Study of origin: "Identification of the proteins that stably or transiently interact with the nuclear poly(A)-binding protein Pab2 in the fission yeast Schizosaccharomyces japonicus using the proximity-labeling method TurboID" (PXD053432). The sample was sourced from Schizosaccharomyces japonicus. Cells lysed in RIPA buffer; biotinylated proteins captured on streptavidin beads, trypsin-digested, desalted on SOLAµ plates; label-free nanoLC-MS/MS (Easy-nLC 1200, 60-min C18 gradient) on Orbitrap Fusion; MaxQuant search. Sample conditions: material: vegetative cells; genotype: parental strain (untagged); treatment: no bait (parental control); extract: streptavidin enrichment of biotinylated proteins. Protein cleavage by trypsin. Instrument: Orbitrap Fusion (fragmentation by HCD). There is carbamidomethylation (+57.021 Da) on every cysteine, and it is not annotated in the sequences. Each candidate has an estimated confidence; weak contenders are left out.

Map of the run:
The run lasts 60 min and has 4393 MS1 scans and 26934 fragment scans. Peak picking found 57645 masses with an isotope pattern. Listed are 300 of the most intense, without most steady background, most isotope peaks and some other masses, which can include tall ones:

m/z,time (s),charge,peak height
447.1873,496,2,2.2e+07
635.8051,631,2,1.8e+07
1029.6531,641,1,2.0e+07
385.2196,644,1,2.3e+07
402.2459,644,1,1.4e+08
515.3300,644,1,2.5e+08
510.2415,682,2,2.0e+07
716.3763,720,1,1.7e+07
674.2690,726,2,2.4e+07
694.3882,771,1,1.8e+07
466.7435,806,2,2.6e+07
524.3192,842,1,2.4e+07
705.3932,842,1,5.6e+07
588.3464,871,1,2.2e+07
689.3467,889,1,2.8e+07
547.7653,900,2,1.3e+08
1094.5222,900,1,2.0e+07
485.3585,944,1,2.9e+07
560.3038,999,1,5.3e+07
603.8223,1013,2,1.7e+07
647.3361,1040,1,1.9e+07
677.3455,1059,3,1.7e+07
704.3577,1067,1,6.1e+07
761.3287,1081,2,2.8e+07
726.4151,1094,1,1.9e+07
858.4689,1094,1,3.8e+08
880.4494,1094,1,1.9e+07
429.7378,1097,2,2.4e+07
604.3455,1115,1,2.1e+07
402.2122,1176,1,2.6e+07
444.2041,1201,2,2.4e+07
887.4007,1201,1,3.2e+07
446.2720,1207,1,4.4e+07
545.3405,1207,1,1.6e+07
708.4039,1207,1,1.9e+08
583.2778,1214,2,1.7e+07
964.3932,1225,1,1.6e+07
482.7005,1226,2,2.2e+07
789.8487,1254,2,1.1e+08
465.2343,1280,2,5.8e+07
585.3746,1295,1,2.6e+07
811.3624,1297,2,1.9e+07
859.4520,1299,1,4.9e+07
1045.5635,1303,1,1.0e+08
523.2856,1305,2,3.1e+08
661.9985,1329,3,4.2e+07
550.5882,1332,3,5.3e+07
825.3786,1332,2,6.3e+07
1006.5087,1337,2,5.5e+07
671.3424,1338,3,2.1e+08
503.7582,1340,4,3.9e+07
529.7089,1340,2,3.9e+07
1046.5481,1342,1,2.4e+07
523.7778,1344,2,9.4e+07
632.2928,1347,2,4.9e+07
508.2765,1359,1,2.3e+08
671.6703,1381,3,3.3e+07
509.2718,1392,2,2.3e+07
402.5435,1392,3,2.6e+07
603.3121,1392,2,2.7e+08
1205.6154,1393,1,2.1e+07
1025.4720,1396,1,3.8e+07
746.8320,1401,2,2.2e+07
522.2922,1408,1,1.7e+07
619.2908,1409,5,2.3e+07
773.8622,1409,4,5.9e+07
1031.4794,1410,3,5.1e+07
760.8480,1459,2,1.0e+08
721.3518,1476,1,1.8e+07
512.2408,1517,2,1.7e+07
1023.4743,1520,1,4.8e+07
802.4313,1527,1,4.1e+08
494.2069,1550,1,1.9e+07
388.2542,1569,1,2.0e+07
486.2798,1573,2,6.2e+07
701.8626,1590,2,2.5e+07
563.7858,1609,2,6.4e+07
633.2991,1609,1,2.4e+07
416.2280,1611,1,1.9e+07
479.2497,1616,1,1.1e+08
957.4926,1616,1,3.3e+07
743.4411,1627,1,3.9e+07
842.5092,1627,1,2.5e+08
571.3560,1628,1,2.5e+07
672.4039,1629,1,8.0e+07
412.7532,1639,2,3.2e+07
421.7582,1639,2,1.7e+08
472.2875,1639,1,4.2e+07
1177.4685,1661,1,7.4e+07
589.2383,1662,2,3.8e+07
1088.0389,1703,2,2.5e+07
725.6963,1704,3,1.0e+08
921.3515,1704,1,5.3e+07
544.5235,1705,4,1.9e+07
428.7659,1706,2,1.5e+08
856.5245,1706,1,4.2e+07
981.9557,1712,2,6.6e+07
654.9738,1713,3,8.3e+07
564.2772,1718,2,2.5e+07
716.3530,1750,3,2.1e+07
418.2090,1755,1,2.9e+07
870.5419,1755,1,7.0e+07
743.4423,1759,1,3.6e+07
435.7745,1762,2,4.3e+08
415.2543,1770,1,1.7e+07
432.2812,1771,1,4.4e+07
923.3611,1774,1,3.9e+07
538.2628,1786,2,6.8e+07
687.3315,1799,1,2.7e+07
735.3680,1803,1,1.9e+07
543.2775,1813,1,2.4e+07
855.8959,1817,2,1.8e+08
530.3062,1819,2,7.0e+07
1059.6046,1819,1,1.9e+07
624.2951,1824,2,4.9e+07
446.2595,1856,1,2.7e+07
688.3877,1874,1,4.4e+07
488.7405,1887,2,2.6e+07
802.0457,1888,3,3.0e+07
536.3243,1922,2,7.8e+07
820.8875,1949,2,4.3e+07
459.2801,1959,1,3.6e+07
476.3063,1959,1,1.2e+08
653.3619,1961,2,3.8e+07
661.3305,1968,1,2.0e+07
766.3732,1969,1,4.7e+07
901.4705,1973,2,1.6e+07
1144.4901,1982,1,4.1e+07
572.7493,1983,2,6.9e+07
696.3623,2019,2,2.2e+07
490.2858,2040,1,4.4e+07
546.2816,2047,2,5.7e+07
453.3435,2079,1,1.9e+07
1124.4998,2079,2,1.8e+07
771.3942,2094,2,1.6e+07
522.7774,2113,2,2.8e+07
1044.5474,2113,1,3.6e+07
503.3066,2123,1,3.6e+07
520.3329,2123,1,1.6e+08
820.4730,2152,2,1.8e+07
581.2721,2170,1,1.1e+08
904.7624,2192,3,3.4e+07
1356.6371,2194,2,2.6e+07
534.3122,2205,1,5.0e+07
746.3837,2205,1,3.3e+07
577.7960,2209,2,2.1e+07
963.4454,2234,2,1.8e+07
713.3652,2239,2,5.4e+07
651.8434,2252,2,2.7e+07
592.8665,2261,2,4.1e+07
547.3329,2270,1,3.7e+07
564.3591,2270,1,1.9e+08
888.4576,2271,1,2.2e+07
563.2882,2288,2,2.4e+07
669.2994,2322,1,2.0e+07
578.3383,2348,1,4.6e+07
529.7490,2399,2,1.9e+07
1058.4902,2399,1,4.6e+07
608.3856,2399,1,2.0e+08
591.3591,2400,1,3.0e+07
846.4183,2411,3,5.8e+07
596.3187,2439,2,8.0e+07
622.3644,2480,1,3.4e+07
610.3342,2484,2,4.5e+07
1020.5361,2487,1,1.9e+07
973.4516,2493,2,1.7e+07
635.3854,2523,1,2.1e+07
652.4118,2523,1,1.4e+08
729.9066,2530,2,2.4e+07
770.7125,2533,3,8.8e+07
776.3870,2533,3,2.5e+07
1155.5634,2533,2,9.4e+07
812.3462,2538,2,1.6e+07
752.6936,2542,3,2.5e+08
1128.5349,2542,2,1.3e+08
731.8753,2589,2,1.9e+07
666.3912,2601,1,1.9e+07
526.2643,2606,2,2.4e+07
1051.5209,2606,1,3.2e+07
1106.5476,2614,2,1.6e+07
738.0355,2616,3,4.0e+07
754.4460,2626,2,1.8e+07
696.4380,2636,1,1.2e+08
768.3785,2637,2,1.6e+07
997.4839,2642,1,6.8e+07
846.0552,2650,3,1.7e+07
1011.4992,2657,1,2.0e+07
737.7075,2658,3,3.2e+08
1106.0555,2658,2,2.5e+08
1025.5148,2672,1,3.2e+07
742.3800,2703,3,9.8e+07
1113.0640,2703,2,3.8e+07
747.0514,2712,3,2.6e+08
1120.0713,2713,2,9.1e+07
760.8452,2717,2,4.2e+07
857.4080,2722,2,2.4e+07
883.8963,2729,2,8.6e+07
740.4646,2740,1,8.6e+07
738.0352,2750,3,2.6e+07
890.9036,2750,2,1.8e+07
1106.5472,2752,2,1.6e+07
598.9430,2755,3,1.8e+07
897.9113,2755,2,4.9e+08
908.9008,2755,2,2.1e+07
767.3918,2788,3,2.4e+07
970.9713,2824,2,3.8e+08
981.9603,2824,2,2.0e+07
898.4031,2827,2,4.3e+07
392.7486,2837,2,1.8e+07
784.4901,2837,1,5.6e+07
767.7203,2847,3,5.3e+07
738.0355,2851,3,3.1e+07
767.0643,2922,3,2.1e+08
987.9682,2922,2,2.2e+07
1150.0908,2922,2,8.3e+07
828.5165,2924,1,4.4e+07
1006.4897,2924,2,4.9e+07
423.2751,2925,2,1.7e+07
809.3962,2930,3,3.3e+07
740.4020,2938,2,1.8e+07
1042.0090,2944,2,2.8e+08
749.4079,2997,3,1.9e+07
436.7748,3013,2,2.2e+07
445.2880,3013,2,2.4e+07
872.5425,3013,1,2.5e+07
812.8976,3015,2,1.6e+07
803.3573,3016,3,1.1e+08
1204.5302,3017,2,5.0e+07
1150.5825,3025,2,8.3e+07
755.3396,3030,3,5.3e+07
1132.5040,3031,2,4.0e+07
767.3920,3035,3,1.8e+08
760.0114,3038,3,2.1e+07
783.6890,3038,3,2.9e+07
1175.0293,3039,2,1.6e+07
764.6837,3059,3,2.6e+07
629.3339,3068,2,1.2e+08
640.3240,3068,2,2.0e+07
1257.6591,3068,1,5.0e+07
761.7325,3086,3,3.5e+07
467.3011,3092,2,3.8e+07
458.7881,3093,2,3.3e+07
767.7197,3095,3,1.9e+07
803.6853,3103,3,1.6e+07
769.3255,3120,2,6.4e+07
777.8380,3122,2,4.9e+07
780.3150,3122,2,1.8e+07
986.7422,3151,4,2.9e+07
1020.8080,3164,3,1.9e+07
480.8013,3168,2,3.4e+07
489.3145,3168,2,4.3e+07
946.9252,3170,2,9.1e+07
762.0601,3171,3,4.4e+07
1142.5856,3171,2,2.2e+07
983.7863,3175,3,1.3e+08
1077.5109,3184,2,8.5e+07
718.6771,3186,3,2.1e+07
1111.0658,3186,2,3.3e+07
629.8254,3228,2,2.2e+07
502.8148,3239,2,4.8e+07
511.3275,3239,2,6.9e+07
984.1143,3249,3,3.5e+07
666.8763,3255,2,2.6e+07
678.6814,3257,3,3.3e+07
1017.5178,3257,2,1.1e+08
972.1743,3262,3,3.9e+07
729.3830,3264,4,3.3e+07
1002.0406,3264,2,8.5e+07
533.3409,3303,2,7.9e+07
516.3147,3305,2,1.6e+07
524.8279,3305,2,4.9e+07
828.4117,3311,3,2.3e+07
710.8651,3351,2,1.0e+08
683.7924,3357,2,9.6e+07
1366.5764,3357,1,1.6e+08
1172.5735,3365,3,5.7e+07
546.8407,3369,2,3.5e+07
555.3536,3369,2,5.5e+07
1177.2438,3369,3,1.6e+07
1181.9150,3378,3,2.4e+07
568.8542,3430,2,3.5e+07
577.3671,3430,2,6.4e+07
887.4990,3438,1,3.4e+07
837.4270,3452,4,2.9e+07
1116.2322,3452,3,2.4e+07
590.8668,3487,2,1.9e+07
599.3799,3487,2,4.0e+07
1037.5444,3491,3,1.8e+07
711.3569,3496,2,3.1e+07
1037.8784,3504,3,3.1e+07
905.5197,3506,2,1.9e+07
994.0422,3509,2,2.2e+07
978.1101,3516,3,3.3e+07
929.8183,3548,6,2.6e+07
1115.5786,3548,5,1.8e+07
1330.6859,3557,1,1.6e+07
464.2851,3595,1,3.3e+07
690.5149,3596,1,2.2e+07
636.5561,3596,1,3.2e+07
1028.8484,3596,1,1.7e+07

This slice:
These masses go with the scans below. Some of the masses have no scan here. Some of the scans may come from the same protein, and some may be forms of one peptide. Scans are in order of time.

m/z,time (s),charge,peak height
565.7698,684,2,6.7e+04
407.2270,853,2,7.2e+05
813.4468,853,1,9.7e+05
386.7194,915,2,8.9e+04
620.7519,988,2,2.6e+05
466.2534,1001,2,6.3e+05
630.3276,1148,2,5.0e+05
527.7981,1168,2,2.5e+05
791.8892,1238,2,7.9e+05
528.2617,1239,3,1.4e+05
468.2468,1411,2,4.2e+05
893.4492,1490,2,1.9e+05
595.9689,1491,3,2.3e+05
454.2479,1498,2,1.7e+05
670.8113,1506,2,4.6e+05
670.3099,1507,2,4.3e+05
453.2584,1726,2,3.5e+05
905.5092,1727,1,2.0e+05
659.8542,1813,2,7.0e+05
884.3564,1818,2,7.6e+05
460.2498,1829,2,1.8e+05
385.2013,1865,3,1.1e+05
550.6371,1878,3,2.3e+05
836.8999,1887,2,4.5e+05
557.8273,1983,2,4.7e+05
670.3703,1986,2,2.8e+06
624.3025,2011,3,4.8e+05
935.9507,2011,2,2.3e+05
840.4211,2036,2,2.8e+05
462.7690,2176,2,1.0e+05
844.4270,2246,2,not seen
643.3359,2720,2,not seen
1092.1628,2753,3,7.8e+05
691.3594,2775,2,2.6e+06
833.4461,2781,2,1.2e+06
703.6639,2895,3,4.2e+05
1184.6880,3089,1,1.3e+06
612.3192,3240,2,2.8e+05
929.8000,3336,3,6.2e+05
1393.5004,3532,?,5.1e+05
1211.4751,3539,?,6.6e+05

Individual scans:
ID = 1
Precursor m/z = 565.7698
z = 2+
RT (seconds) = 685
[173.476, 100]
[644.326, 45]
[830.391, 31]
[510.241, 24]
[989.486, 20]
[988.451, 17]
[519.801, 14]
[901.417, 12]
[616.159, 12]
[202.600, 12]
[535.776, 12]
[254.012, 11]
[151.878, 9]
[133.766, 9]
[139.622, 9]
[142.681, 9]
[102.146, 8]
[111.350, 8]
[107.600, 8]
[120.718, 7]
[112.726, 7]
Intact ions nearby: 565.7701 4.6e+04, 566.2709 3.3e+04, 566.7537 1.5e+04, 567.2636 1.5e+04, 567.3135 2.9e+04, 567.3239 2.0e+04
Assignment: AASADAPAAEEK - 0.90
Protein: 60S acidic ribosomal protein P0 (rpp0, B6K7X3)
Annotated peaks: y6+ = 644.33, y8+ = 830.39, y9+ = 901.42, y10+ = 988.45

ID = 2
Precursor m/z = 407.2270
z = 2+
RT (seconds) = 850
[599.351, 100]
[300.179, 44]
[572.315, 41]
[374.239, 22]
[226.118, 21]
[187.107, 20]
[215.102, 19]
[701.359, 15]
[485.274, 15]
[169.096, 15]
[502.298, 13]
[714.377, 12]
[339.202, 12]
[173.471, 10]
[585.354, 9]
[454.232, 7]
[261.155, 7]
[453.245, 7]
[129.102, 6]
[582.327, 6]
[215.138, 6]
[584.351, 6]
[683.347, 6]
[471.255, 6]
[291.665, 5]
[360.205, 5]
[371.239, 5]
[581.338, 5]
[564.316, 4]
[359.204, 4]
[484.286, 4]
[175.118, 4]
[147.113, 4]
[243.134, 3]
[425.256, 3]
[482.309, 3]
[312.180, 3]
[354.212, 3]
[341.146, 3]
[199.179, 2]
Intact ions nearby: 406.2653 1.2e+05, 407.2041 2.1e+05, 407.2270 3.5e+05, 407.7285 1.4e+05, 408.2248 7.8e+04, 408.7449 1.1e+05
Assignment: VDPQLNK - 0.99
Protein: 60S ribosomal protein L31 (rpl31a, B6K133)
Annotated peaks: y1-H2O+ = 129.10, y1+ = 147.11, a2+ = 187.11, b2+ = 215.10, PQ internal = 226.12, y2+ = 261.16, y5-NH3++ = 291.67, y5++ = 300.18, PQL internal = 339.20, DPQ internal = 341.15, y3+ = 374.24, PQLN internal = 453.25, DPQL internal = 454.23, y4-H2O+ = 484.29, y4-NH3+ = 485.27, y4+ = 502.30, y5-NH3+ = 582.33, y5+ = 599.35, y6+ = 714.38

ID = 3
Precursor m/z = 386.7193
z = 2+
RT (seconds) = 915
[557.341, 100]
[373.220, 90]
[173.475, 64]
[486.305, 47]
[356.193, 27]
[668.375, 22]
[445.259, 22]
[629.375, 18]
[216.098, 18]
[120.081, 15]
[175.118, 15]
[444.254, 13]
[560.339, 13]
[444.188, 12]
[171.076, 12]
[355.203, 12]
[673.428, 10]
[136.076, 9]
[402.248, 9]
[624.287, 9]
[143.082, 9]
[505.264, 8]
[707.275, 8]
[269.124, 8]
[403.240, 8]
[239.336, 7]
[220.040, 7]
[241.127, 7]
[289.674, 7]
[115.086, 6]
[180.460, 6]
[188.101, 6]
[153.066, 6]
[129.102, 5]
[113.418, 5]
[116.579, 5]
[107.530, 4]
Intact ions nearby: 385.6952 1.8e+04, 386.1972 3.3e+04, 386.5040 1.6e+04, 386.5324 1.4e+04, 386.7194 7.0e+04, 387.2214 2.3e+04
Assignment: NTAIPTR - 0.95
Protein: Endoplasmic reticulum chaperone BIP (bip1, B6JWL3)
Annotated peaks: y1+ = 175.12, a2+ = 188.10, b2+ = 216.10, b3-H2O+ = 269.12, y3-NH3+ = 356.19, y3+ = 373.22, y4+ = 486.31, y5+ = 557.34

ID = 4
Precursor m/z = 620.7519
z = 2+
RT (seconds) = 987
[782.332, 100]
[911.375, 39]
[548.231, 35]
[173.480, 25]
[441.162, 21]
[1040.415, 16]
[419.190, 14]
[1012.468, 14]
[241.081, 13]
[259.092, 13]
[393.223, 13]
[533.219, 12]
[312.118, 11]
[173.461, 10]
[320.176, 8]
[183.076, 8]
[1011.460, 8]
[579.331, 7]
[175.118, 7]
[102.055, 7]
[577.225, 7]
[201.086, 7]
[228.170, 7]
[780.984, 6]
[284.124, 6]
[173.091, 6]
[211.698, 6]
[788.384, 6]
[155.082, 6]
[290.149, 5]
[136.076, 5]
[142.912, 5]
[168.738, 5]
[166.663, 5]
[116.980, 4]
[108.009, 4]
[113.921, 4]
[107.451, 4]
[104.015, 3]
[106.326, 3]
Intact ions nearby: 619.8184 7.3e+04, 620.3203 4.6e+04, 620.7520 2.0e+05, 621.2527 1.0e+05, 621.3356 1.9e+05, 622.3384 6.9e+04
Assignment: EAEEYAEEDR - 0.99
Protein: Endoplasmic reticulum chaperone BIP (bip1, B6JWL3)
Annotated peaks: a1+ = 102.06, imm. Y = 136.08, a2+ = 173.09, y1+ = 175.12, b2-H2O+ = 183.08, b2+ = 201.09, EE-H2O internal = 241.08, EE internal = 259.09, y2+ = 290.15, b3-H2O+ = 312.12, y3+ = 419.19, b4-H2O+ = 441.16, y4+ = 548.23, y6+ = 782.33, y7+ = 911.38, y8+ = 1040.42

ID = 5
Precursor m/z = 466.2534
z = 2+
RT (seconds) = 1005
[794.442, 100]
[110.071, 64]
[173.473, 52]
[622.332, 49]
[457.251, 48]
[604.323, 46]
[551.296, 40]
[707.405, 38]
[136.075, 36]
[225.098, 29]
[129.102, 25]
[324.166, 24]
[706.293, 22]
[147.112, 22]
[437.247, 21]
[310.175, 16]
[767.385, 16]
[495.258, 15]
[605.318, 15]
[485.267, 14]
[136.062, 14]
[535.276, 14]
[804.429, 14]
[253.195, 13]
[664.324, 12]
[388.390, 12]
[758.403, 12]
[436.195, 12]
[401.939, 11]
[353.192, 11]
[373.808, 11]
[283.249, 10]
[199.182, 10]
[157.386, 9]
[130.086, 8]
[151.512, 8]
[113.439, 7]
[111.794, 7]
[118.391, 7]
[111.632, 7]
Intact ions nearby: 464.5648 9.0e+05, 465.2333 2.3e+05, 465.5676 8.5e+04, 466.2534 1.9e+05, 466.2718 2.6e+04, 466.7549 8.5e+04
Assignment: HSVINAYK - 0.99
Protein: 60S acidic ribosomal protein P0 (rpp0, B6K7X3)
Annotated peaks: imm. H = 110.07, y1-H2O+ = 129.10, y1-NH3+ = 130.09, imm. Y = 136.08, y1+ = 147.11, b2+ = 225.10, y2+ = 310.18, b3+ = 324.17, b4+ = 437.25, prec-H2O++ = 457.25, y4+ = 495.26, b5+ = 551.30, b6-H2O+ = 604.32, b6+ = 622.33, y6+ = 707.41, b7-H2O+ = 767.39, y7+ = 794.44

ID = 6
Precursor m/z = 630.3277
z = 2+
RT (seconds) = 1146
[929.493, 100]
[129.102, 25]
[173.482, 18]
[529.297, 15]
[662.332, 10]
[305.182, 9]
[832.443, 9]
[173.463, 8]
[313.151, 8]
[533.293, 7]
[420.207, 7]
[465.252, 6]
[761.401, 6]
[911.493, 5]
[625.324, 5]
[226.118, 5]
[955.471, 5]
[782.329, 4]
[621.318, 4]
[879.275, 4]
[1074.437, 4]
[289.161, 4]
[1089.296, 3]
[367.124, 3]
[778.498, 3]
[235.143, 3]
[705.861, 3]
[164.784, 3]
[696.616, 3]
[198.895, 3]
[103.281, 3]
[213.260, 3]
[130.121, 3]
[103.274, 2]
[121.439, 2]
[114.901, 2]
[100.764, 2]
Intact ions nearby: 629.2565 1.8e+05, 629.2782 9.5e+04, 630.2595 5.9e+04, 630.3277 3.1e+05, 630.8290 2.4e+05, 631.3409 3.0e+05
Assignment: SDKPAVEIDTGK - 0.99
Protein: Endoplasmic reticulum chaperone BIP (bip1, B6JWL3)
Annotated peaks: y1-H2O+ = 129.10, y3+ = 305.18, b3-H2O+ = 313.15, y4+ = 420.21, y9++ = 465.25, y10++ = 529.30, y5+ = 533.29, prec-H2O++ = 621.32, y6+ = 662.33, y7+ = 761.40, y8+ = 832.44, y9-H2O+ = 911.49, y9+ = 929.49, b9+ = 955.47

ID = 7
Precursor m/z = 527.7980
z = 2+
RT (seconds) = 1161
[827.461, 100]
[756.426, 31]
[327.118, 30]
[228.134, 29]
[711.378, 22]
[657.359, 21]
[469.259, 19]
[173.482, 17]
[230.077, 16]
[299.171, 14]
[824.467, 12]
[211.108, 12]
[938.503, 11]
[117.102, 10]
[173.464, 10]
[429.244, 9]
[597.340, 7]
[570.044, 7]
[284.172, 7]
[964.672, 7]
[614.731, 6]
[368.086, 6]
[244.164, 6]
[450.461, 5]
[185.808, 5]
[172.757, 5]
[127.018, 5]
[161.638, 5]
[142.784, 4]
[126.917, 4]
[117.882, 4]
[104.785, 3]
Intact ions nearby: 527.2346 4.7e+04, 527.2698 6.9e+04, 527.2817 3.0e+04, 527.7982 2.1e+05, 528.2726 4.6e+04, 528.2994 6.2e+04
Assignment: VQAVEVANPK - 0.99
Protein: 60S ribosomal protein L31 (rpl31a, B6K133)
Annotated peaks: b2-NH3+ = 211.11, b2+ = 228.13, y2+ = 244.16, b3+ = 299.17, y4+ = 429.24, y9-H2O++ = 469.26, y6+ = 657.36, y7+ = 756.43, y8+ = 827.46, y9-NH3+ = 938.50

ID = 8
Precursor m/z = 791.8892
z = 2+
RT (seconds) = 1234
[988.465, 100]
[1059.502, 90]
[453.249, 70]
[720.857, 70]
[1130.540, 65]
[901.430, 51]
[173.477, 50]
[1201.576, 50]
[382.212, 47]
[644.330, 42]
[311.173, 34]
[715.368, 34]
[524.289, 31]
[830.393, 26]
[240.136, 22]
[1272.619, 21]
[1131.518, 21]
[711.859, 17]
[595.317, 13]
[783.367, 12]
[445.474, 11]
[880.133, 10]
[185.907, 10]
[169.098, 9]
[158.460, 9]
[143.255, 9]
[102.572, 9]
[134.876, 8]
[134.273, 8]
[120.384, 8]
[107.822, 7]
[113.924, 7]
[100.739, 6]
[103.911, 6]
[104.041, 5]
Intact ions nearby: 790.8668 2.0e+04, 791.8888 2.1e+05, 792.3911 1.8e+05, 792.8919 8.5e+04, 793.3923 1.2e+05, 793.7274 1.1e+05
Compared with scan 1, this peptide measures about 452.24 Da heavier. Shared peaks include that scan's y6+, y8+, y9+ and y10+.
Assignment: AAPAAAAASADAPAAEEK - 0.99
Protein: 60S acidic ribosomal protein P0 (rpp0, B6K7X3)
Annotated peaks: AP internal = 169.10, b3+ = 240.14, b4+ = 311.17, b5+ = 382.21, b6+ = 453.25, b7+ = 524.29, y6+ = 644.33, y7+ = 715.37, y16++ = 720.86, y8+ = 830.39, y9+ = 901.43, y10+ = 988.47, y11+ = 1059.50, y12+ = 1130.54, y13+ = 1201.58, y14+ = 1272.62

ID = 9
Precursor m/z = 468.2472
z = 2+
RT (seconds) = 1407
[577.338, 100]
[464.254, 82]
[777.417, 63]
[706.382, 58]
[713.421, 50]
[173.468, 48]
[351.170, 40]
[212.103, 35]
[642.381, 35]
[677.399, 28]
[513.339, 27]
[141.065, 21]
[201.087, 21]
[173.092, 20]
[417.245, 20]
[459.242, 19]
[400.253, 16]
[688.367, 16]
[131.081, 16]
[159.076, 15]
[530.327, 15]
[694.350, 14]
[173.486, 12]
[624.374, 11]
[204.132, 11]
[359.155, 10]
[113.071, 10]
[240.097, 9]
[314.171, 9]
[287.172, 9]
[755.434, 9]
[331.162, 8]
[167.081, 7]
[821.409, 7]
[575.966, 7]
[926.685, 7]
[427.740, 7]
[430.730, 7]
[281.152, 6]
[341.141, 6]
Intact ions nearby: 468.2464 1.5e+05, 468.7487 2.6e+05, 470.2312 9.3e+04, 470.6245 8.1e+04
Assignment: GTAEILM[Oxidation]GK - 0.99
Protein: 60S acidic ribosomal protein P0 (rpp0, B6K7X3)
Annotated peaks: a2+ = 131.08, b2-H2O+ = 141.07, b2+ = 159.08, TA internal = 173.09, AE internal = 201.09, y2+ = 204.13, b3-H2O+ = 212.10, y3-CH4SO+ = 287.17, AEI internal = 314.17, a4+ = 331.16, b4-H2O+ = 341.14, y3+ = 351.17, b4+ = 359.16, y4-CH4SO+ = 400.25, y8-H2O++ = 430.73, prec-H2O++ = 459.24, y4+ = 464.25, y5-CH4SO+ = 513.34, y5+ = 577.34, y6-CH4SO+ = 642.38, y6-H2O+ = 688.37, y6+ = 706.38, y7-CH4SO+ = 713.42, y7+ = 777.42

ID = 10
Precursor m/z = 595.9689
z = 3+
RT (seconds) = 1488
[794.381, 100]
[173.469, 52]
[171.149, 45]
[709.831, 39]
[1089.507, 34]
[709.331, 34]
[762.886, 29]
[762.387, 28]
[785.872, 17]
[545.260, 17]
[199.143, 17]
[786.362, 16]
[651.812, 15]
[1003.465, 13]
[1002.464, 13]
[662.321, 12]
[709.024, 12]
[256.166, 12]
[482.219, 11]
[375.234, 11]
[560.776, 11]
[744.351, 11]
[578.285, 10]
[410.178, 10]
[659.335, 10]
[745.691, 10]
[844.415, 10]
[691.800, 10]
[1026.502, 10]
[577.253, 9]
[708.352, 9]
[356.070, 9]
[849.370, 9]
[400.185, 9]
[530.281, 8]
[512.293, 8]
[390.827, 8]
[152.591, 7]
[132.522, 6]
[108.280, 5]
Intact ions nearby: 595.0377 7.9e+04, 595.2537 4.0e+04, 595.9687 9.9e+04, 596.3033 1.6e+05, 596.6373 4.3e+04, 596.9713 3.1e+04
Assignment: VVGIDNVSSQQM[Oxidation]HTVR - 0.99
Protein: 60S acidic ribosomal protein P0 (rpp0, B6K7X3)
Annotated peaks: a2+ = 171.15, b2+ = 199.14, b3+ = 256.17, y3+ = 375.23, y4+ = 512.29, y9++ = 545.26, y11++ = 651.81, y5+ = 659.34, y12++ = 709.33, y12++ M+1 = 709.83, y14-NH3++ = 785.87, y14++ = 794.38, y8+ = 1002.46, y8+ M+1 = 1003.47, y9+ = 1089.51

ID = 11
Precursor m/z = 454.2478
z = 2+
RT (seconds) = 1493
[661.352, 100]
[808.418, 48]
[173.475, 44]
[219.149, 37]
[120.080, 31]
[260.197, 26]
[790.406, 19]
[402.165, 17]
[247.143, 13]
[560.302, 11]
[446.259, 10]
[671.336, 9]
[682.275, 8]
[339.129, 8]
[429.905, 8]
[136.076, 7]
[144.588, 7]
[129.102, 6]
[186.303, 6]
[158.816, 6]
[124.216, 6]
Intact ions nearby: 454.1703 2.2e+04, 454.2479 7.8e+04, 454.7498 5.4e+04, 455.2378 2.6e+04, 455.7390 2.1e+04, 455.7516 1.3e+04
Assignment: VFTNADLK - 0.99
Protein: 60S acidic ribosomal protein P0 (rpp0, B6K7X3)
Annotated peaks: imm. F = 120.08, y1-H2O+ = 129.10, a2+ = 219.15, b2+ = 247.14, y2+ = 260.20, y4+ = 446.26, y5+ = 560.30, y6+ = 661.35, y7-H2O+ = 790.41, y7+ = 808.42

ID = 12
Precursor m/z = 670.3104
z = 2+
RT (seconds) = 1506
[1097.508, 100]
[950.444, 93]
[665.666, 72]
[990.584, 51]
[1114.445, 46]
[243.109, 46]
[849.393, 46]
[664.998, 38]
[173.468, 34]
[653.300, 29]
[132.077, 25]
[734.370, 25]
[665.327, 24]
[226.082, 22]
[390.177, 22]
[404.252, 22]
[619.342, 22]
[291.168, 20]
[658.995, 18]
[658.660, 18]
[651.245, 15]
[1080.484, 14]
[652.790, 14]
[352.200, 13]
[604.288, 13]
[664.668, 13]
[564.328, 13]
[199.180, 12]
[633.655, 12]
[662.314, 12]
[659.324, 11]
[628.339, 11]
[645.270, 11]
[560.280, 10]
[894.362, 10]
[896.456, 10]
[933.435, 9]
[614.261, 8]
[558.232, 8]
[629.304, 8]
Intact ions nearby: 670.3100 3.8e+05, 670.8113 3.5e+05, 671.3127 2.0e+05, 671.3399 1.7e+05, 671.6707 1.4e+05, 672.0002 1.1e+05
Assignment: NQFTDDSQLGSK - 0.99
Protein: Endoplasmic reticulum chaperone BIP (bip1, B6JWL3)
Annotated peaks: b2-NH3+ = 226.08, b2+ = 243.11, y3+ = 291.17, b3+ = 390.18, y4+ = 404.25, y11-H2O++ = 604.29, y6+ = 619.34, y7+ = 734.37, y8+ = 849.39, y9+ = 950.44, y10-NH3+ = 1080.48, y10+ = 1097.51

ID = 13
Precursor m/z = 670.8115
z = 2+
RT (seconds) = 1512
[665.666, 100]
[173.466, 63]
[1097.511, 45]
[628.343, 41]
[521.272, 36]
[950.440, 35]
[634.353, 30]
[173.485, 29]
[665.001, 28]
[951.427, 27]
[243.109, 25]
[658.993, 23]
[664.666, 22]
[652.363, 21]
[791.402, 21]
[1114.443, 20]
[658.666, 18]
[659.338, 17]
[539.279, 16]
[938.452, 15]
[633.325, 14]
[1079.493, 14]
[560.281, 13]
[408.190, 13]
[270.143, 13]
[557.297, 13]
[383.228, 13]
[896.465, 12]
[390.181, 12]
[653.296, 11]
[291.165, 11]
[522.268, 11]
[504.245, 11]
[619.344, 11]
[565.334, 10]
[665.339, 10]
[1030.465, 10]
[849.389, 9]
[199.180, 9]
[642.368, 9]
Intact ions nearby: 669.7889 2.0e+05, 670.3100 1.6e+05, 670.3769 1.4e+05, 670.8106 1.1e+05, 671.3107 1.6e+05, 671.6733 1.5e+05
Assignment: NQFTDDSQLGSK via the M+1 peak - 0.85
Protein: Endoplasmic reticulum chaperone BIP (bip1, B6JWL3)
Annotated peaks: b2+ = 243.11, y3+ = 291.17, b3+ = 390.18, y6+ = 619.34, y8+ = 849.39, y9+ = 950.44, y10-H2O+ = 1079.49, y10+ = 1097.51

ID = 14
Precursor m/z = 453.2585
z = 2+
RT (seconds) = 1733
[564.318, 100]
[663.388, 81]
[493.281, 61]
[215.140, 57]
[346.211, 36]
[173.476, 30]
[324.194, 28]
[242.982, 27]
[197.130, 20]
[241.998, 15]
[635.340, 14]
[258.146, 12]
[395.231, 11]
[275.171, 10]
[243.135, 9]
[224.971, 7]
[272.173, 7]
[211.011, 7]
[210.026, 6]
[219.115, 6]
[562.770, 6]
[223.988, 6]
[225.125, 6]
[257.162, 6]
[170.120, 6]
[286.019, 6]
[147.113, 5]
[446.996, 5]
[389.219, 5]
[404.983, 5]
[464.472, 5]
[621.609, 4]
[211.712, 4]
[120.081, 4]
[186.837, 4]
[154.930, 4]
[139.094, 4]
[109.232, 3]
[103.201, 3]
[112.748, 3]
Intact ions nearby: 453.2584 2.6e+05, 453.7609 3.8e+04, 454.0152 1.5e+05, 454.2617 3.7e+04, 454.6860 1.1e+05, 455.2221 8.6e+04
Assignment: EIVAFAQK - 0.99
Protein: 60S ribosomal protein L31 (rpl31a, B6K133)
Annotated peaks: imm. F = 120.08, y1+ = 147.11, a2+ = 215.14, AF internal = 219.12, b2-H2O+ = 225.13, b2+ = 243.14, y2-H2O+ = 257.16, y2-NH3+ = 258.15, y2+ = 275.17, b3-H2O+ = 324.19, y3+ = 346.21, VAFA internal = 389.22, b4-H2O+ = 395.23, y4+ = 493.28, y5+ = 564.32, y6+ = 663.39

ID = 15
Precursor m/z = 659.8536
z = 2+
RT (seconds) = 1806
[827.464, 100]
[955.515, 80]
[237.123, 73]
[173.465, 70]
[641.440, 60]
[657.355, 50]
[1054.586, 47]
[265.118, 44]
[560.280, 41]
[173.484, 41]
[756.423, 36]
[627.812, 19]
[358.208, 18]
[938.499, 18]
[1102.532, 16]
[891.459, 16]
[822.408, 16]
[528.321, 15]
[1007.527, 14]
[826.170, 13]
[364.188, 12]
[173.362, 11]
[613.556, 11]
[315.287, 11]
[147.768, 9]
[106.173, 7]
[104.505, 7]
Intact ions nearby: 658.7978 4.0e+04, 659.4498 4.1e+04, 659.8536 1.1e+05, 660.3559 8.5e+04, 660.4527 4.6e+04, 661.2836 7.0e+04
Relative to scan 7, this peptide measures about 264.11 Da heavier. The peaks in common include scan 7's y6+, y7+ and y8+.
Assignment: TYVQAVEVANPK - 0.99
Protein: 60S ribosomal protein L31 (rpl31a, B6K133)
Annotated peaks: a2+ = 237.12, b2+ = 265.12, y3+ = 358.21, b3+ = 364.19, y5+ = 528.32, y6+ = 657.36, y7+ = 756.42, y8+ = 827.46, y9-NH3+ = 938.50, y9+ = 955.52, y10+ = 1054.59

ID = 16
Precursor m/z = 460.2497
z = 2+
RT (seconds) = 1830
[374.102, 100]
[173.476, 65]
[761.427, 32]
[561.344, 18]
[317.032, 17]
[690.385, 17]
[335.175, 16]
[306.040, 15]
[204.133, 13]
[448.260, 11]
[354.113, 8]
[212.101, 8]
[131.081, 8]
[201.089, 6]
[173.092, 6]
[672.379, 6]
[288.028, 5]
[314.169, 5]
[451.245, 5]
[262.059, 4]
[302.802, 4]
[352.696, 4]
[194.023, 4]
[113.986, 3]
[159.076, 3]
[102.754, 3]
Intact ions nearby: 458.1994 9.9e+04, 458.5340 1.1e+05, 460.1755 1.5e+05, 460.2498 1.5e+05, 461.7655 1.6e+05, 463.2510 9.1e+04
Relative to scan 9, the neutral mass is about 16.00 Da lighter. Shared peaks include that scan's b2+ and y2+. Shifted by that mass: scan 9's y3+ to 335.18, y4+ to 448.26, y5+ to 561.34, y6+ to 690.39, y7+ to 761.43.
Assignment: GTAEILMGK - 0.99
Protein: 60S acidic ribosomal protein P0 (rpp0, B6K7X3)
Annotated peaks: a2+ = 131.08, b2+ = 159.08, y2+ = 204.13, b3-H2O+ = 212.10, AEI internal = 314.17, y3+ = 335.18, y4+ = 448.26, prec-H2O++ = 451.25, y5+ = 561.34, y6-H2O+ = 672.38, y6+ = 690.39, y7+ = 761.43

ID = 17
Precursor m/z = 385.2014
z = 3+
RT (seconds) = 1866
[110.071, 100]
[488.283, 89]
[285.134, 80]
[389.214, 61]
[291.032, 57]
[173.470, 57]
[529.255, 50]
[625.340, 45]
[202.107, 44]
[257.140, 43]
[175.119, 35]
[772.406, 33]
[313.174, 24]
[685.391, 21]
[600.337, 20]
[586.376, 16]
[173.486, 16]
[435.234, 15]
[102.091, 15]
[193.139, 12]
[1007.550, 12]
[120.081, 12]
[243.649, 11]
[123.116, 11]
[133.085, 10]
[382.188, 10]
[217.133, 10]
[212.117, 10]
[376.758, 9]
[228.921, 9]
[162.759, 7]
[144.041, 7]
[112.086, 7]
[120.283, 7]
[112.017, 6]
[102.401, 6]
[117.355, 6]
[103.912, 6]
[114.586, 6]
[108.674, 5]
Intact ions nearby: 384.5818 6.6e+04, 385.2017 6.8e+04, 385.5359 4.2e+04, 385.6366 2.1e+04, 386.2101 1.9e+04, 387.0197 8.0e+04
Assignment: HFPFHVVDR - 0.99
Protein: Endoplasmic reticulum chaperone BIP (bip1, B6JWL3)
Annotated peaks: imm. H = 110.07, imm. R-NH3 = 112.09, imm. F = 120.08, y1+ = 175.12, a2+ = 257.14, b2+ = 285.13, y5++ = 313.17, b3+ = 382.19, y3+ = 389.21, y7++ = 435.23, y4+ = 488.28, b4+ = 529.26, y5+ = 625.34, y6+ = 772.41

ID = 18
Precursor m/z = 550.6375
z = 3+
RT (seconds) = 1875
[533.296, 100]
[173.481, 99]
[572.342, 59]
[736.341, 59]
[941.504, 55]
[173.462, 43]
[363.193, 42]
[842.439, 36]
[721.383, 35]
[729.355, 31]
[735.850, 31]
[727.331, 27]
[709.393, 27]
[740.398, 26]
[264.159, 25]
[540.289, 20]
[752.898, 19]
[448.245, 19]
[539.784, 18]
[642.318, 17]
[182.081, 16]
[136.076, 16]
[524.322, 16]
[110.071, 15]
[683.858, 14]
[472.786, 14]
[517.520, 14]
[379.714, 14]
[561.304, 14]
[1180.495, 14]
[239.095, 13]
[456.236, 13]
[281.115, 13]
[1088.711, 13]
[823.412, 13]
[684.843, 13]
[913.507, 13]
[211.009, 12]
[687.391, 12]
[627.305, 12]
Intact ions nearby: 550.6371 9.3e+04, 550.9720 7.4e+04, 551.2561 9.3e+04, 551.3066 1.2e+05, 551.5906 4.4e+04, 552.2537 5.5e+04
Assignment: REQLDSIVHPITNK - 0.90
Protein: Endoplasmic reticulum chaperone BIP (bip1, B6JWL3)
Annotated peaks: imm. H = 110.07, b9++ = 539.78, b9++ M+1 = 540.29, y5+ = 572.34, b5+ = 642.32, y6+ = 709.39, b6+ = 729.36, b7+ = 842.44, a8+ = 913.51, b8+ = 941.50

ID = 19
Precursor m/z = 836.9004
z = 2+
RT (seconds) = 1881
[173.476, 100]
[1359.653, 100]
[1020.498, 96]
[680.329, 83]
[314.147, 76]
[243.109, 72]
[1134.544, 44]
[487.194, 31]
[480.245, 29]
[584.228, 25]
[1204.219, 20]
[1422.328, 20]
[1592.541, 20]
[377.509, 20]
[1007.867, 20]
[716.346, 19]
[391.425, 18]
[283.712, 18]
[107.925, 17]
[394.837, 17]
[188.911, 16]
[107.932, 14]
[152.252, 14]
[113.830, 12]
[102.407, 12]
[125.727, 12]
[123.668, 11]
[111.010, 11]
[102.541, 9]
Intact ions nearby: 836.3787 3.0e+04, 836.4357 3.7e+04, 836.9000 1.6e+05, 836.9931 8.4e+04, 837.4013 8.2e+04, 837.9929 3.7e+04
Assignment: NQAPQNPENTVFDAK - 0.90
Protein: Endoplasmic reticulum chaperone BIP (bip1, B6JWL3)
Annotated peaks: b2+ = 243.11, b3+ = 314.15, y4+ = 480.25, y12++ = 680.33, y9+ = 1020.50, y10+ = 1134.54, y12+ = 1359.65

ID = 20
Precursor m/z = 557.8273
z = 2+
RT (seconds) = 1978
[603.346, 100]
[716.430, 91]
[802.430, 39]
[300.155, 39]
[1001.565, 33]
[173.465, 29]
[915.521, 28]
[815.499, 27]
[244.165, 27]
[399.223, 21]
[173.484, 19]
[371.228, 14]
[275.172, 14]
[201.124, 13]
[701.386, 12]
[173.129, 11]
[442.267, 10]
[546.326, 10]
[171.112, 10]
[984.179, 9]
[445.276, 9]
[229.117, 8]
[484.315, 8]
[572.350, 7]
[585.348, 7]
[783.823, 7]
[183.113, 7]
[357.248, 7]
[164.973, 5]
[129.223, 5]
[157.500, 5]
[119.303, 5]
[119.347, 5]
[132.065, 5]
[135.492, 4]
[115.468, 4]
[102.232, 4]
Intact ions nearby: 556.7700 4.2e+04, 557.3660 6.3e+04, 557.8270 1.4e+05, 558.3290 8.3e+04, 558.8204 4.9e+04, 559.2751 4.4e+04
Assignment: LGEVIGTGIAGK - 0.99
Protein: argininosuccinate lyase (arg41, B6JY01)
Annotated peaks: b2+ = 171.11, EV-CO internal = 201.12, EV internal = 229.12, y3+ = 275.17, b3+ = 300.16, y4-NH3+ = 371.23, b4+ = 399.22, y5+ = 445.28, y6+ = 546.33, y7+ = 603.35, y8+ = 716.43, y9+ = 815.50, y11+ = 1001.57

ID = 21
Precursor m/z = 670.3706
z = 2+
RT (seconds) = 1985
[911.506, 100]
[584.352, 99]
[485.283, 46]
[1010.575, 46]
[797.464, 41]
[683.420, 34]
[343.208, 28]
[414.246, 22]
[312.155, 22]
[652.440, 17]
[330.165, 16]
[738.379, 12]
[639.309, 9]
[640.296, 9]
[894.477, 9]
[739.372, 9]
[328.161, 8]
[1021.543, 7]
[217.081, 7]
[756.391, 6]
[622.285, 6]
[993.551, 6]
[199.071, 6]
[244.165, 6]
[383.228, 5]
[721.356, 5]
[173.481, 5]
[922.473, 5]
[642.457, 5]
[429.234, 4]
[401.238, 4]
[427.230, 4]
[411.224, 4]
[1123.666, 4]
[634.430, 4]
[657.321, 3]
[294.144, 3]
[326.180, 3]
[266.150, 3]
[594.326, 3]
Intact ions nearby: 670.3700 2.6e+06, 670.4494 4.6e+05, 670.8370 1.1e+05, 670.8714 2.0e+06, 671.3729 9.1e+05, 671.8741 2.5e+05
Assignment: ESIVNNVVAAPAR - 0.99
Protein: 60S acidic ribosomal protein P0 (rpp0, B6K7X3)
Annotated peaks: b2-H2O+ = 199.07, b2+ = 217.08, b3-H2O+ = 312.16, y3-NH3+ = 326.18, VNN internal = 328.16, b3+ = 330.17, y3+ = 343.21, a4+ = 401.24, b4-H2O+ = 411.22, y4+ = 414.25, VNNV internal = 427.23, b4+ = 429.23, y5+ = 485.28, y6+ = 584.35, b6-H2O+ = 639.31, b6-NH3+ = 640.30, b6+ = 657.32, y7+ = 683.42, b7-H2O+ = 738.38, b7+ = 756.39, y8+ = 797.46, y9-NH3+ = 894.48, y9+ = 911.51, y10-NH3+ = 993.55, y10+ = 1010.58, y11+ = 1123.67

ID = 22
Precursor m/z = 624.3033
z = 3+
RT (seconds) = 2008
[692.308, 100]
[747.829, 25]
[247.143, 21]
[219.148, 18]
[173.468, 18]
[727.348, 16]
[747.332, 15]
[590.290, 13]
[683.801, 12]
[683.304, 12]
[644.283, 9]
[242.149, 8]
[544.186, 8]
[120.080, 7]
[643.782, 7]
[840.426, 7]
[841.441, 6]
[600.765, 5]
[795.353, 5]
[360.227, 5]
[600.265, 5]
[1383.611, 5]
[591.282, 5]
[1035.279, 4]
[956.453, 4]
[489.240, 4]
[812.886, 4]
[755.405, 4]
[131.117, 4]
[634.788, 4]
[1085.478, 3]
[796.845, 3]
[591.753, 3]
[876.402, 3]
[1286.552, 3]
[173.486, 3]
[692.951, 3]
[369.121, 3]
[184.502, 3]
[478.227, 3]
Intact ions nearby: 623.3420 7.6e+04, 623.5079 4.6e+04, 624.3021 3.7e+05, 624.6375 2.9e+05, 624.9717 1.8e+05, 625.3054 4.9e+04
Assignment: FVLQPSDEDIHTANER - 0.99
Protein: argininosuccinate lyase (arg41, B6JY01)
Annotated peaks: imm. F = 120.08, a2+ = 219.15, LQ internal = 242.15, b2+ = 247.14, b3+ = 360.23, y8++ = 478.23, y4+ = 489.24, PSDED internal = 544.19, y5+ = 590.29, y10-NH3++ = 591.75, y10++ = 600.27, y10++ M+1 = 600.77, y11++ = 643.78, y11++ M+1 = 644.28, y12-H2O++ = 683.30, y12-NH3++ = 683.80, y12++ = 692.31, y6+ = 727.35, y13-H2O++ = 747.33, y13-NH3++ = 747.83, y14++ = 812.89, y7+ = 840.43, y11+ = 1286.55, y12+ = 1383.61

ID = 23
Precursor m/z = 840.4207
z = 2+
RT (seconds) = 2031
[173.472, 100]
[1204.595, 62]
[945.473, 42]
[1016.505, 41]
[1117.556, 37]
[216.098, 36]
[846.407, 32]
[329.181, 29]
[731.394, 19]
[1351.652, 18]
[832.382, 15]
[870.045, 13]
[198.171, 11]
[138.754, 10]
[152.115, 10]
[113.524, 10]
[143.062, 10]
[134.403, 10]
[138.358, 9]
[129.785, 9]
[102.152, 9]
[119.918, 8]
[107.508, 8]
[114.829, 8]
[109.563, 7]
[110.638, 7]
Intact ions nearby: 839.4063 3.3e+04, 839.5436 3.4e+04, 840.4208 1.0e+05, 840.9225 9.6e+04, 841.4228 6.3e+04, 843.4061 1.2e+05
Assignment: SQIFSTAVDNQNTVR - 0.99
Protein: Endoplasmic reticulum chaperone BIP (bip1, B6JWL3)
Annotated peaks: b2+ = 216.10, b3+ = 329.18, y7+ = 846.41, y8+ = 945.47, y9+ = 1016.51, y10+ = 1117.56, y11+ = 1204.60, y12+ = 1351.65

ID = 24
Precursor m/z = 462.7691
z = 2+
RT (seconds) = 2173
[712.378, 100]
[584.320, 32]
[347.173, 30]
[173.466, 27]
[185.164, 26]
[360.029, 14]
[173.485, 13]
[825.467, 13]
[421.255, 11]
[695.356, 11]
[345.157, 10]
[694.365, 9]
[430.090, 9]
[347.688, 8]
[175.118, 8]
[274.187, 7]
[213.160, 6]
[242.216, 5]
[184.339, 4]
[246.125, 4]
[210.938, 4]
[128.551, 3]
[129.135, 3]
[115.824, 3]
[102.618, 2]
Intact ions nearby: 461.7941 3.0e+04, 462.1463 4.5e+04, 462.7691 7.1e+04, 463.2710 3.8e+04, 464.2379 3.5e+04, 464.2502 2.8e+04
Assignment: VIQYFVR - 0.99
Protein: Endoplasmic reticulum chaperone BIP (bip1, B6JWL3)
Annotated peaks: y1+ = 175.12, a2+ = 185.16, b2+ = 213.16, y2+ = 274.19, y3+ = 421.26, y4+ = 584.32, y5-NH3+ = 695.36, y5+ = 712.38, y6+ = 825.47

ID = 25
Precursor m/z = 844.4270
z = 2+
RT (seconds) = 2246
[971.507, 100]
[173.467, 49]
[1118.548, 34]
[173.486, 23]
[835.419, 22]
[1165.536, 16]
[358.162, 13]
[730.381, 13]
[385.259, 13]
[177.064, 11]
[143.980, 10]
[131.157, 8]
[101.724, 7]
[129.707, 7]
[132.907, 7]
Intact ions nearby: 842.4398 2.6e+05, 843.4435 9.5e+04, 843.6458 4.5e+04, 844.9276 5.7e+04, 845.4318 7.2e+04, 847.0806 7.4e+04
Assignment: EIDIVM[Oxidation]PGYTHLQR - 0.60
Protein: argininosuccinate lyase (arg41, B6JY01), if the peptide is right
Annotated peaks: b3+ = 358.16, prec-H2O++ = 835.42, y8+ = 971.51, y9+ = 1118.55

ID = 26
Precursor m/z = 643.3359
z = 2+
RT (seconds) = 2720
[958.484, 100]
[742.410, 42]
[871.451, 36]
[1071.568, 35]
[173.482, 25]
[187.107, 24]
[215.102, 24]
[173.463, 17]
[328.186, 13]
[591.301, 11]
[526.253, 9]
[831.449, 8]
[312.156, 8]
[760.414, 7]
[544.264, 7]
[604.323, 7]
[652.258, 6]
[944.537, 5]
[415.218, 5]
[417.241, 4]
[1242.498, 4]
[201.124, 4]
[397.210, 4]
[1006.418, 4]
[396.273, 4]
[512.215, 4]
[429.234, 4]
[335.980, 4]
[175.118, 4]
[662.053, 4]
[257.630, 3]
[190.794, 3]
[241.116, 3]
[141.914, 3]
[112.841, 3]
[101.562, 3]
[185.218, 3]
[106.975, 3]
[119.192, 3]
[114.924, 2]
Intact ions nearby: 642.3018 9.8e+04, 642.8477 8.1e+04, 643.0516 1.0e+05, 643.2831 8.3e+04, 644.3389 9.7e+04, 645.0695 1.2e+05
Assignment: DVLSEVPELER - 0.99
Protein: 60S acidic ribosomal protein P0 (rpp0, B6K7X3)
Annotated peaks: y1+ = 175.12, a2+ = 187.11, LS internal = 201.12, b2+ = 215.10, b3+ = 328.19, b4-H2O+ = 397.21, b4+ = 415.22, y3+ = 417.24, VLSE internal = 429.23, b5-H2O+ = 526.25, b5+ = 544.26, y6+ = 742.41, y7+ = 871.45, y8+ = 958.48, y9+ = 1071.57

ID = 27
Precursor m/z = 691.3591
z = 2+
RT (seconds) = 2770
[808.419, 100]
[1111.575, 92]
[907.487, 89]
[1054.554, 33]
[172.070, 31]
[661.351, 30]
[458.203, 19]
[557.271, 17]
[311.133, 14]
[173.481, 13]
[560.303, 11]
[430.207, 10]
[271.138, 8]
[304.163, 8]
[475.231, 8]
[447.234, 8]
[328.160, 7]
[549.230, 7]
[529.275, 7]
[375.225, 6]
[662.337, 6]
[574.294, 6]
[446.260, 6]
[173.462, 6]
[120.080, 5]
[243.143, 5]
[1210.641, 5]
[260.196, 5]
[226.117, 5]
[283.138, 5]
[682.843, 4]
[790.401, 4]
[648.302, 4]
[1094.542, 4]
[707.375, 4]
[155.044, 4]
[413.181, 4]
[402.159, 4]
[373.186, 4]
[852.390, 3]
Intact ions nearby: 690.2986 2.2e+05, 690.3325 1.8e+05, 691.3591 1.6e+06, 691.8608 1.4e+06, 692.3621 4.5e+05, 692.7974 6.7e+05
Against scan 11, the neutral mass is about 474.22 Da heavier. Shared peaks include that scan's y2+, y4+, y5+, y6+ and y7+.
Assignment: GNVGFVFTNADLK - 0.99
Protein: 60S acidic ribosomal protein P0 (rpp0, B6K7X3)
Annotated peaks: imm. F = 120.08, b2-NH3+ = 155.04, b2+ = 172.07, a3+ = 243.14, y2+ = 260.20, b3+ = 271.14, VGF internal = 304.16, b4-NH3+ = 311.13, b4+ = 328.16, y3+ = 375.23, TNAD internal = 402.16, y4+ = 446.26, a5+ = 447.23, b5-NH3+ = 458.20, b5+ = 475.23, b6-NH3+ = 557.27, y5+ = 560.30, b6+ = 574.29, y6+ = 661.35, prec-NH3++ = 682.84, y7-H2O+ = 790.40, y7+ = 808.42, y8+ = 907.49, y9+ = 1054.55, y10-NH3+ = 1094.54, y10+ = 1111.58, y11+ = 1210.64

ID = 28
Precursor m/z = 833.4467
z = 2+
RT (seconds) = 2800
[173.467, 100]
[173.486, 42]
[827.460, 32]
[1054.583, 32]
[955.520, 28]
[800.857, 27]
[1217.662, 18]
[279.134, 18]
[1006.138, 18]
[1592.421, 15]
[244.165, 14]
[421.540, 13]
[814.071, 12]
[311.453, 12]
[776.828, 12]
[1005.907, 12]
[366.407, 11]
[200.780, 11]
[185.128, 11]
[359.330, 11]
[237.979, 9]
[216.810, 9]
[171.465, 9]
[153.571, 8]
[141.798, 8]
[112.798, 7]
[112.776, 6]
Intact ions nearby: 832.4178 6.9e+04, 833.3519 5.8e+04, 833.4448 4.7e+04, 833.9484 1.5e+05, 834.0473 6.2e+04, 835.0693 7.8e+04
Relative to scan 15, this peptide measures about 347.19 Da heavier. Shared peaks include that scan's y8+, y9+ and y10+.
Assignment: ALYTYVQAVEVANPK - 0.90
Protein: 60S ribosomal protein L31 (rpl31a, B6K133)
Annotated peaks: b2+ = 185.13, y2+ = 244.17, y8+ = 827.46, y9+ = 955.52, y10+ = 1054.58, y11+ = 1217.66

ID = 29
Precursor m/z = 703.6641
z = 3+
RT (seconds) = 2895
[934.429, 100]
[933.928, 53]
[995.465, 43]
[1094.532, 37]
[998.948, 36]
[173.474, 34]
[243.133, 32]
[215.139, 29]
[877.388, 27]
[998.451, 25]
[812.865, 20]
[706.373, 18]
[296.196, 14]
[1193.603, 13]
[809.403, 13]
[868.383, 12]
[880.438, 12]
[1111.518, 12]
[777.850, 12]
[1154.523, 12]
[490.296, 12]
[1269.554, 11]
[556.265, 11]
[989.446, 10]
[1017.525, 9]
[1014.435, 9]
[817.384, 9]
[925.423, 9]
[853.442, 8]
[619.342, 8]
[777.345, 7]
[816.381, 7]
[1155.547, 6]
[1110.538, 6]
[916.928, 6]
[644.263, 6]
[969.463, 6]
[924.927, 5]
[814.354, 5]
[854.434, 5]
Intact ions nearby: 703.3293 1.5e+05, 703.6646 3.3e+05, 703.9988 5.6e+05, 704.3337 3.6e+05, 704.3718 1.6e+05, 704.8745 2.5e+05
Assignment: IEIEAFHDGEDFSETLTR - 0.99
Protein: Endoplasmic reticulum chaperone BIP (bip1, B6JWL3)
Annotated peaks: a2+ = 215.14, b2+ = 243.13, y4+ = 490.30, y5+ = 619.34, y6+ = 706.37, y13++ = 777.35, y13++ M+1 = 777.85, y14++ = 812.87, y7+ = 853.44, y15-H2O++ = 868.38, y15++ = 877.39, y16-H2O++ = 924.93, y16-NH3++ = 925.42, y16++ = 933.93, y16++ M+1 = 934.43, y17-H2O++ = 989.45, y17++ = 998.45, y17++ M+1 = 998.95, y10+ = 1154.52, y11+ = 1269.55
Likely also present: LTVVDASEEFIGK (2+), giving y7+ = 809.40, y8+ = 880.44, y9+ = 995.47, y10+ = 1094.53, y11+ = 1193.60

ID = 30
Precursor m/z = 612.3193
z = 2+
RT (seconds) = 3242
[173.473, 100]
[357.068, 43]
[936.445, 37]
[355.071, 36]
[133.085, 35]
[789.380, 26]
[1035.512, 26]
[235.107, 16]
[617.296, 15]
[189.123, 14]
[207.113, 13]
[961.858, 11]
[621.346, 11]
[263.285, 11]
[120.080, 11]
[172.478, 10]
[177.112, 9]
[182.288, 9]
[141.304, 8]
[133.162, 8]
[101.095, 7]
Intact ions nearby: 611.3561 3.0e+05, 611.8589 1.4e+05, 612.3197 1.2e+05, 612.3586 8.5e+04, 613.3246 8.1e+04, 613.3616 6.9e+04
Assignment: AYLADPSAFVVA - 0.85
Protein: 60S acidic ribosomal protein P0 (rpp0, B6K7X3)
Annotated peaks: imm. F = 120.08, y2+ = 189.12, a2+ = 207.11, b2+ = 235.11, b8+ = 789.38, b9+ = 936.45, b10+ = 1035.51

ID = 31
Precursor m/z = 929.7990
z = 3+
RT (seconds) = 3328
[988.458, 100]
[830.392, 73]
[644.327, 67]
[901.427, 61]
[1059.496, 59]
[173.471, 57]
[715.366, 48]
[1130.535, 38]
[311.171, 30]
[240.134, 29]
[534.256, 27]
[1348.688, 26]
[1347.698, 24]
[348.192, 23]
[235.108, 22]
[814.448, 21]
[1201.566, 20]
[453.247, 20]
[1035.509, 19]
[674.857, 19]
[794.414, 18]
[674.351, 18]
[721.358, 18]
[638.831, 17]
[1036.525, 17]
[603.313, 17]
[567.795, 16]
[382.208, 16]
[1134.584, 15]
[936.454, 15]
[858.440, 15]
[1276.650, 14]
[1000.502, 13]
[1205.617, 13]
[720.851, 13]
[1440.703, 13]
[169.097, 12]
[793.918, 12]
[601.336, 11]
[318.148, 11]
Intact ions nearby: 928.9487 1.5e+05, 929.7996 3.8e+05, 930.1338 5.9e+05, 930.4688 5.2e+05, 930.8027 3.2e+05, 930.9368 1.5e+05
Relative to scan 8, this peptide measures about 1204.61 Da heavier. Shared peaks include scan 8's y7+, y8+, y9+, y10+, y11+, y12+, y13+ and y16++.
Assignment: AYLADPSAFVVAAAPAAAAASADAPAAEEK - 0.99
Protein: 60S acidic ribosomal protein P0 (rpp0, B6K7X3)
Annotated peaks: AP internal = 169.10, b2+ = 235.11, AAP internal = 240.13, AAAP internal = 311.17, b3+ = 348.19, PAAAA internal = 382.21, PAAAAA internal = 453.25, b5+ = 534.26, PSAFVV internal = 601.34, y6+ = 644.33, y7+ = 715.37, y16++ = 720.85, y16++ M+1 = 721.36, y8+ = 830.39, y9+ = 901.43, b9+ = 936.45, y10+ = 988.46, b10+ = 1035.51, y11+ = 1059.50, y12+ = 1130.54, b11+ = 1134.58, y13+ = 1201.57, b12+ = 1205.62, b13+ = 1276.65, b14+ = 1347.70, y16+ = 1440.70

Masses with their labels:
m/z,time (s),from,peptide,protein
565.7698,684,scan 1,AASADAPAAEEK,rpp0
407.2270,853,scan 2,VDPQLNK,rpl31a
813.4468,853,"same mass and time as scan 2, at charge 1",VDPQLNK,rpl31a
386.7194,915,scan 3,NTAIPTR,bip1
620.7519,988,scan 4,EAEEYAEEDR,bip1
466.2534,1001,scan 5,HSVINAYK,rpp0
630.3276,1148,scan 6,SDKPAVEIDTGK,bip1
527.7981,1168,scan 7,VQAVEVANPK,rpl31a
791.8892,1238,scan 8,AAPAAAAASADAPAAEEK,rpp0
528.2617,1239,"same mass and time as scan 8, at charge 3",AAPAAAAASADAPAAEEK,rpp0
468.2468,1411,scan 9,GTAEILM[Oxidation]GK,rpp0
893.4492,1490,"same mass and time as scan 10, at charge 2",VVGIDNVSSQQM[Oxidation]HTVR,rpp0
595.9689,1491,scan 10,VVGIDNVSSQQM[Oxidation]HTVR,rpp0
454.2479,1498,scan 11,VFTNADLK,rpp0
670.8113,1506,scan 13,NQFTDDSQLGSK via the M+1 peak,bip1
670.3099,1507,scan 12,NQFTDDSQLGSK,bip1
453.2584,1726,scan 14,EIVAFAQK,rpl31a
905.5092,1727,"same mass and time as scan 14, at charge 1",EIVAFAQK,rpl31a
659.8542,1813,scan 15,TYVQAVEVANPK,rpl31a
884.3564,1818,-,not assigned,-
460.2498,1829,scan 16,GTAEILMGK,rpp0
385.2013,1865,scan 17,HFPFHVVDR,bip1
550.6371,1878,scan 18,REQLDSIVHPITNK,bip1
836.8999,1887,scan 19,NQAPQNPENTVFDAK,bip1
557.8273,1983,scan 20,LGEVIGTGIAGK,arg41
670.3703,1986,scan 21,ESIVNNVVAAPAR,rpp0
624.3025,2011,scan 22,FVLQPSDEDIHTANER,arg41
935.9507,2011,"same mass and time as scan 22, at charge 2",FVLQPSDEDIHTANER,arg41
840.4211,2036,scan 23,SQIFSTAVDNQNTVR,bip1
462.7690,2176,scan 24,VIQYFVR,bip1
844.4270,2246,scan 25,EIDIVM[Oxidation]PGYTHLQR (uncertain),"arg41, if the peptide is right"
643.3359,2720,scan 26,DVLSEVPELER,rpp0
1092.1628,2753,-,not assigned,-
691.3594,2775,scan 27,GNVGFVFTNADLK,rpp0
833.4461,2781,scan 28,ALYTYVQAVEVANPK,rpl31a
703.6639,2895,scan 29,IEIEAFHDGEDFSETLTR,bip1
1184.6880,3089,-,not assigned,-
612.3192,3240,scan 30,AYLADPSAFVVA,rpp0
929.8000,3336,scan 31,AYLADPSAFVVAAAPAAAAASADAPAAEEK,rpp0
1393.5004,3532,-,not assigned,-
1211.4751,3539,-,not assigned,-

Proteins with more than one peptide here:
- Scans 1, 5, 8, 9, 10, 11, 16, 21, 26, 27, 30 and 31: 11 peptides of 60S acidic ribosomal protein P0 (rpp0, B6K7X3). These scans cover residues 27-42, 47-55, 65-75, 82-94, 98-110, 237-244 and 265-294 of its 311 residues.
- Scans 2, 7, 14, 15 and 28: 5 peptides of 60S ribosomal protein L31 (rpl31a, B6K133). These scans cover residues 49-56, 65-71 and 100-114 of its 122 residues.
- Scans 3, 4, 6, 12, 13, 17, 18, 19, 23, 24 and 29: 10 peptides of Endoplasmic reticulum chaperone BIP (bip1, B6JWL3). These scans cover residues 88-102, 120-140, 267-273, 312-329, 445-451, 453-467, 550-559, 580-591 and 627-640 of its 661 residues.
- Scans 20 and 22: 2 peptides of argininosuccinate lyase (arg41, B6JY01). These scans cover residues 78-93 and 95-106 of its 464 residues. Scan 25 may belong here too.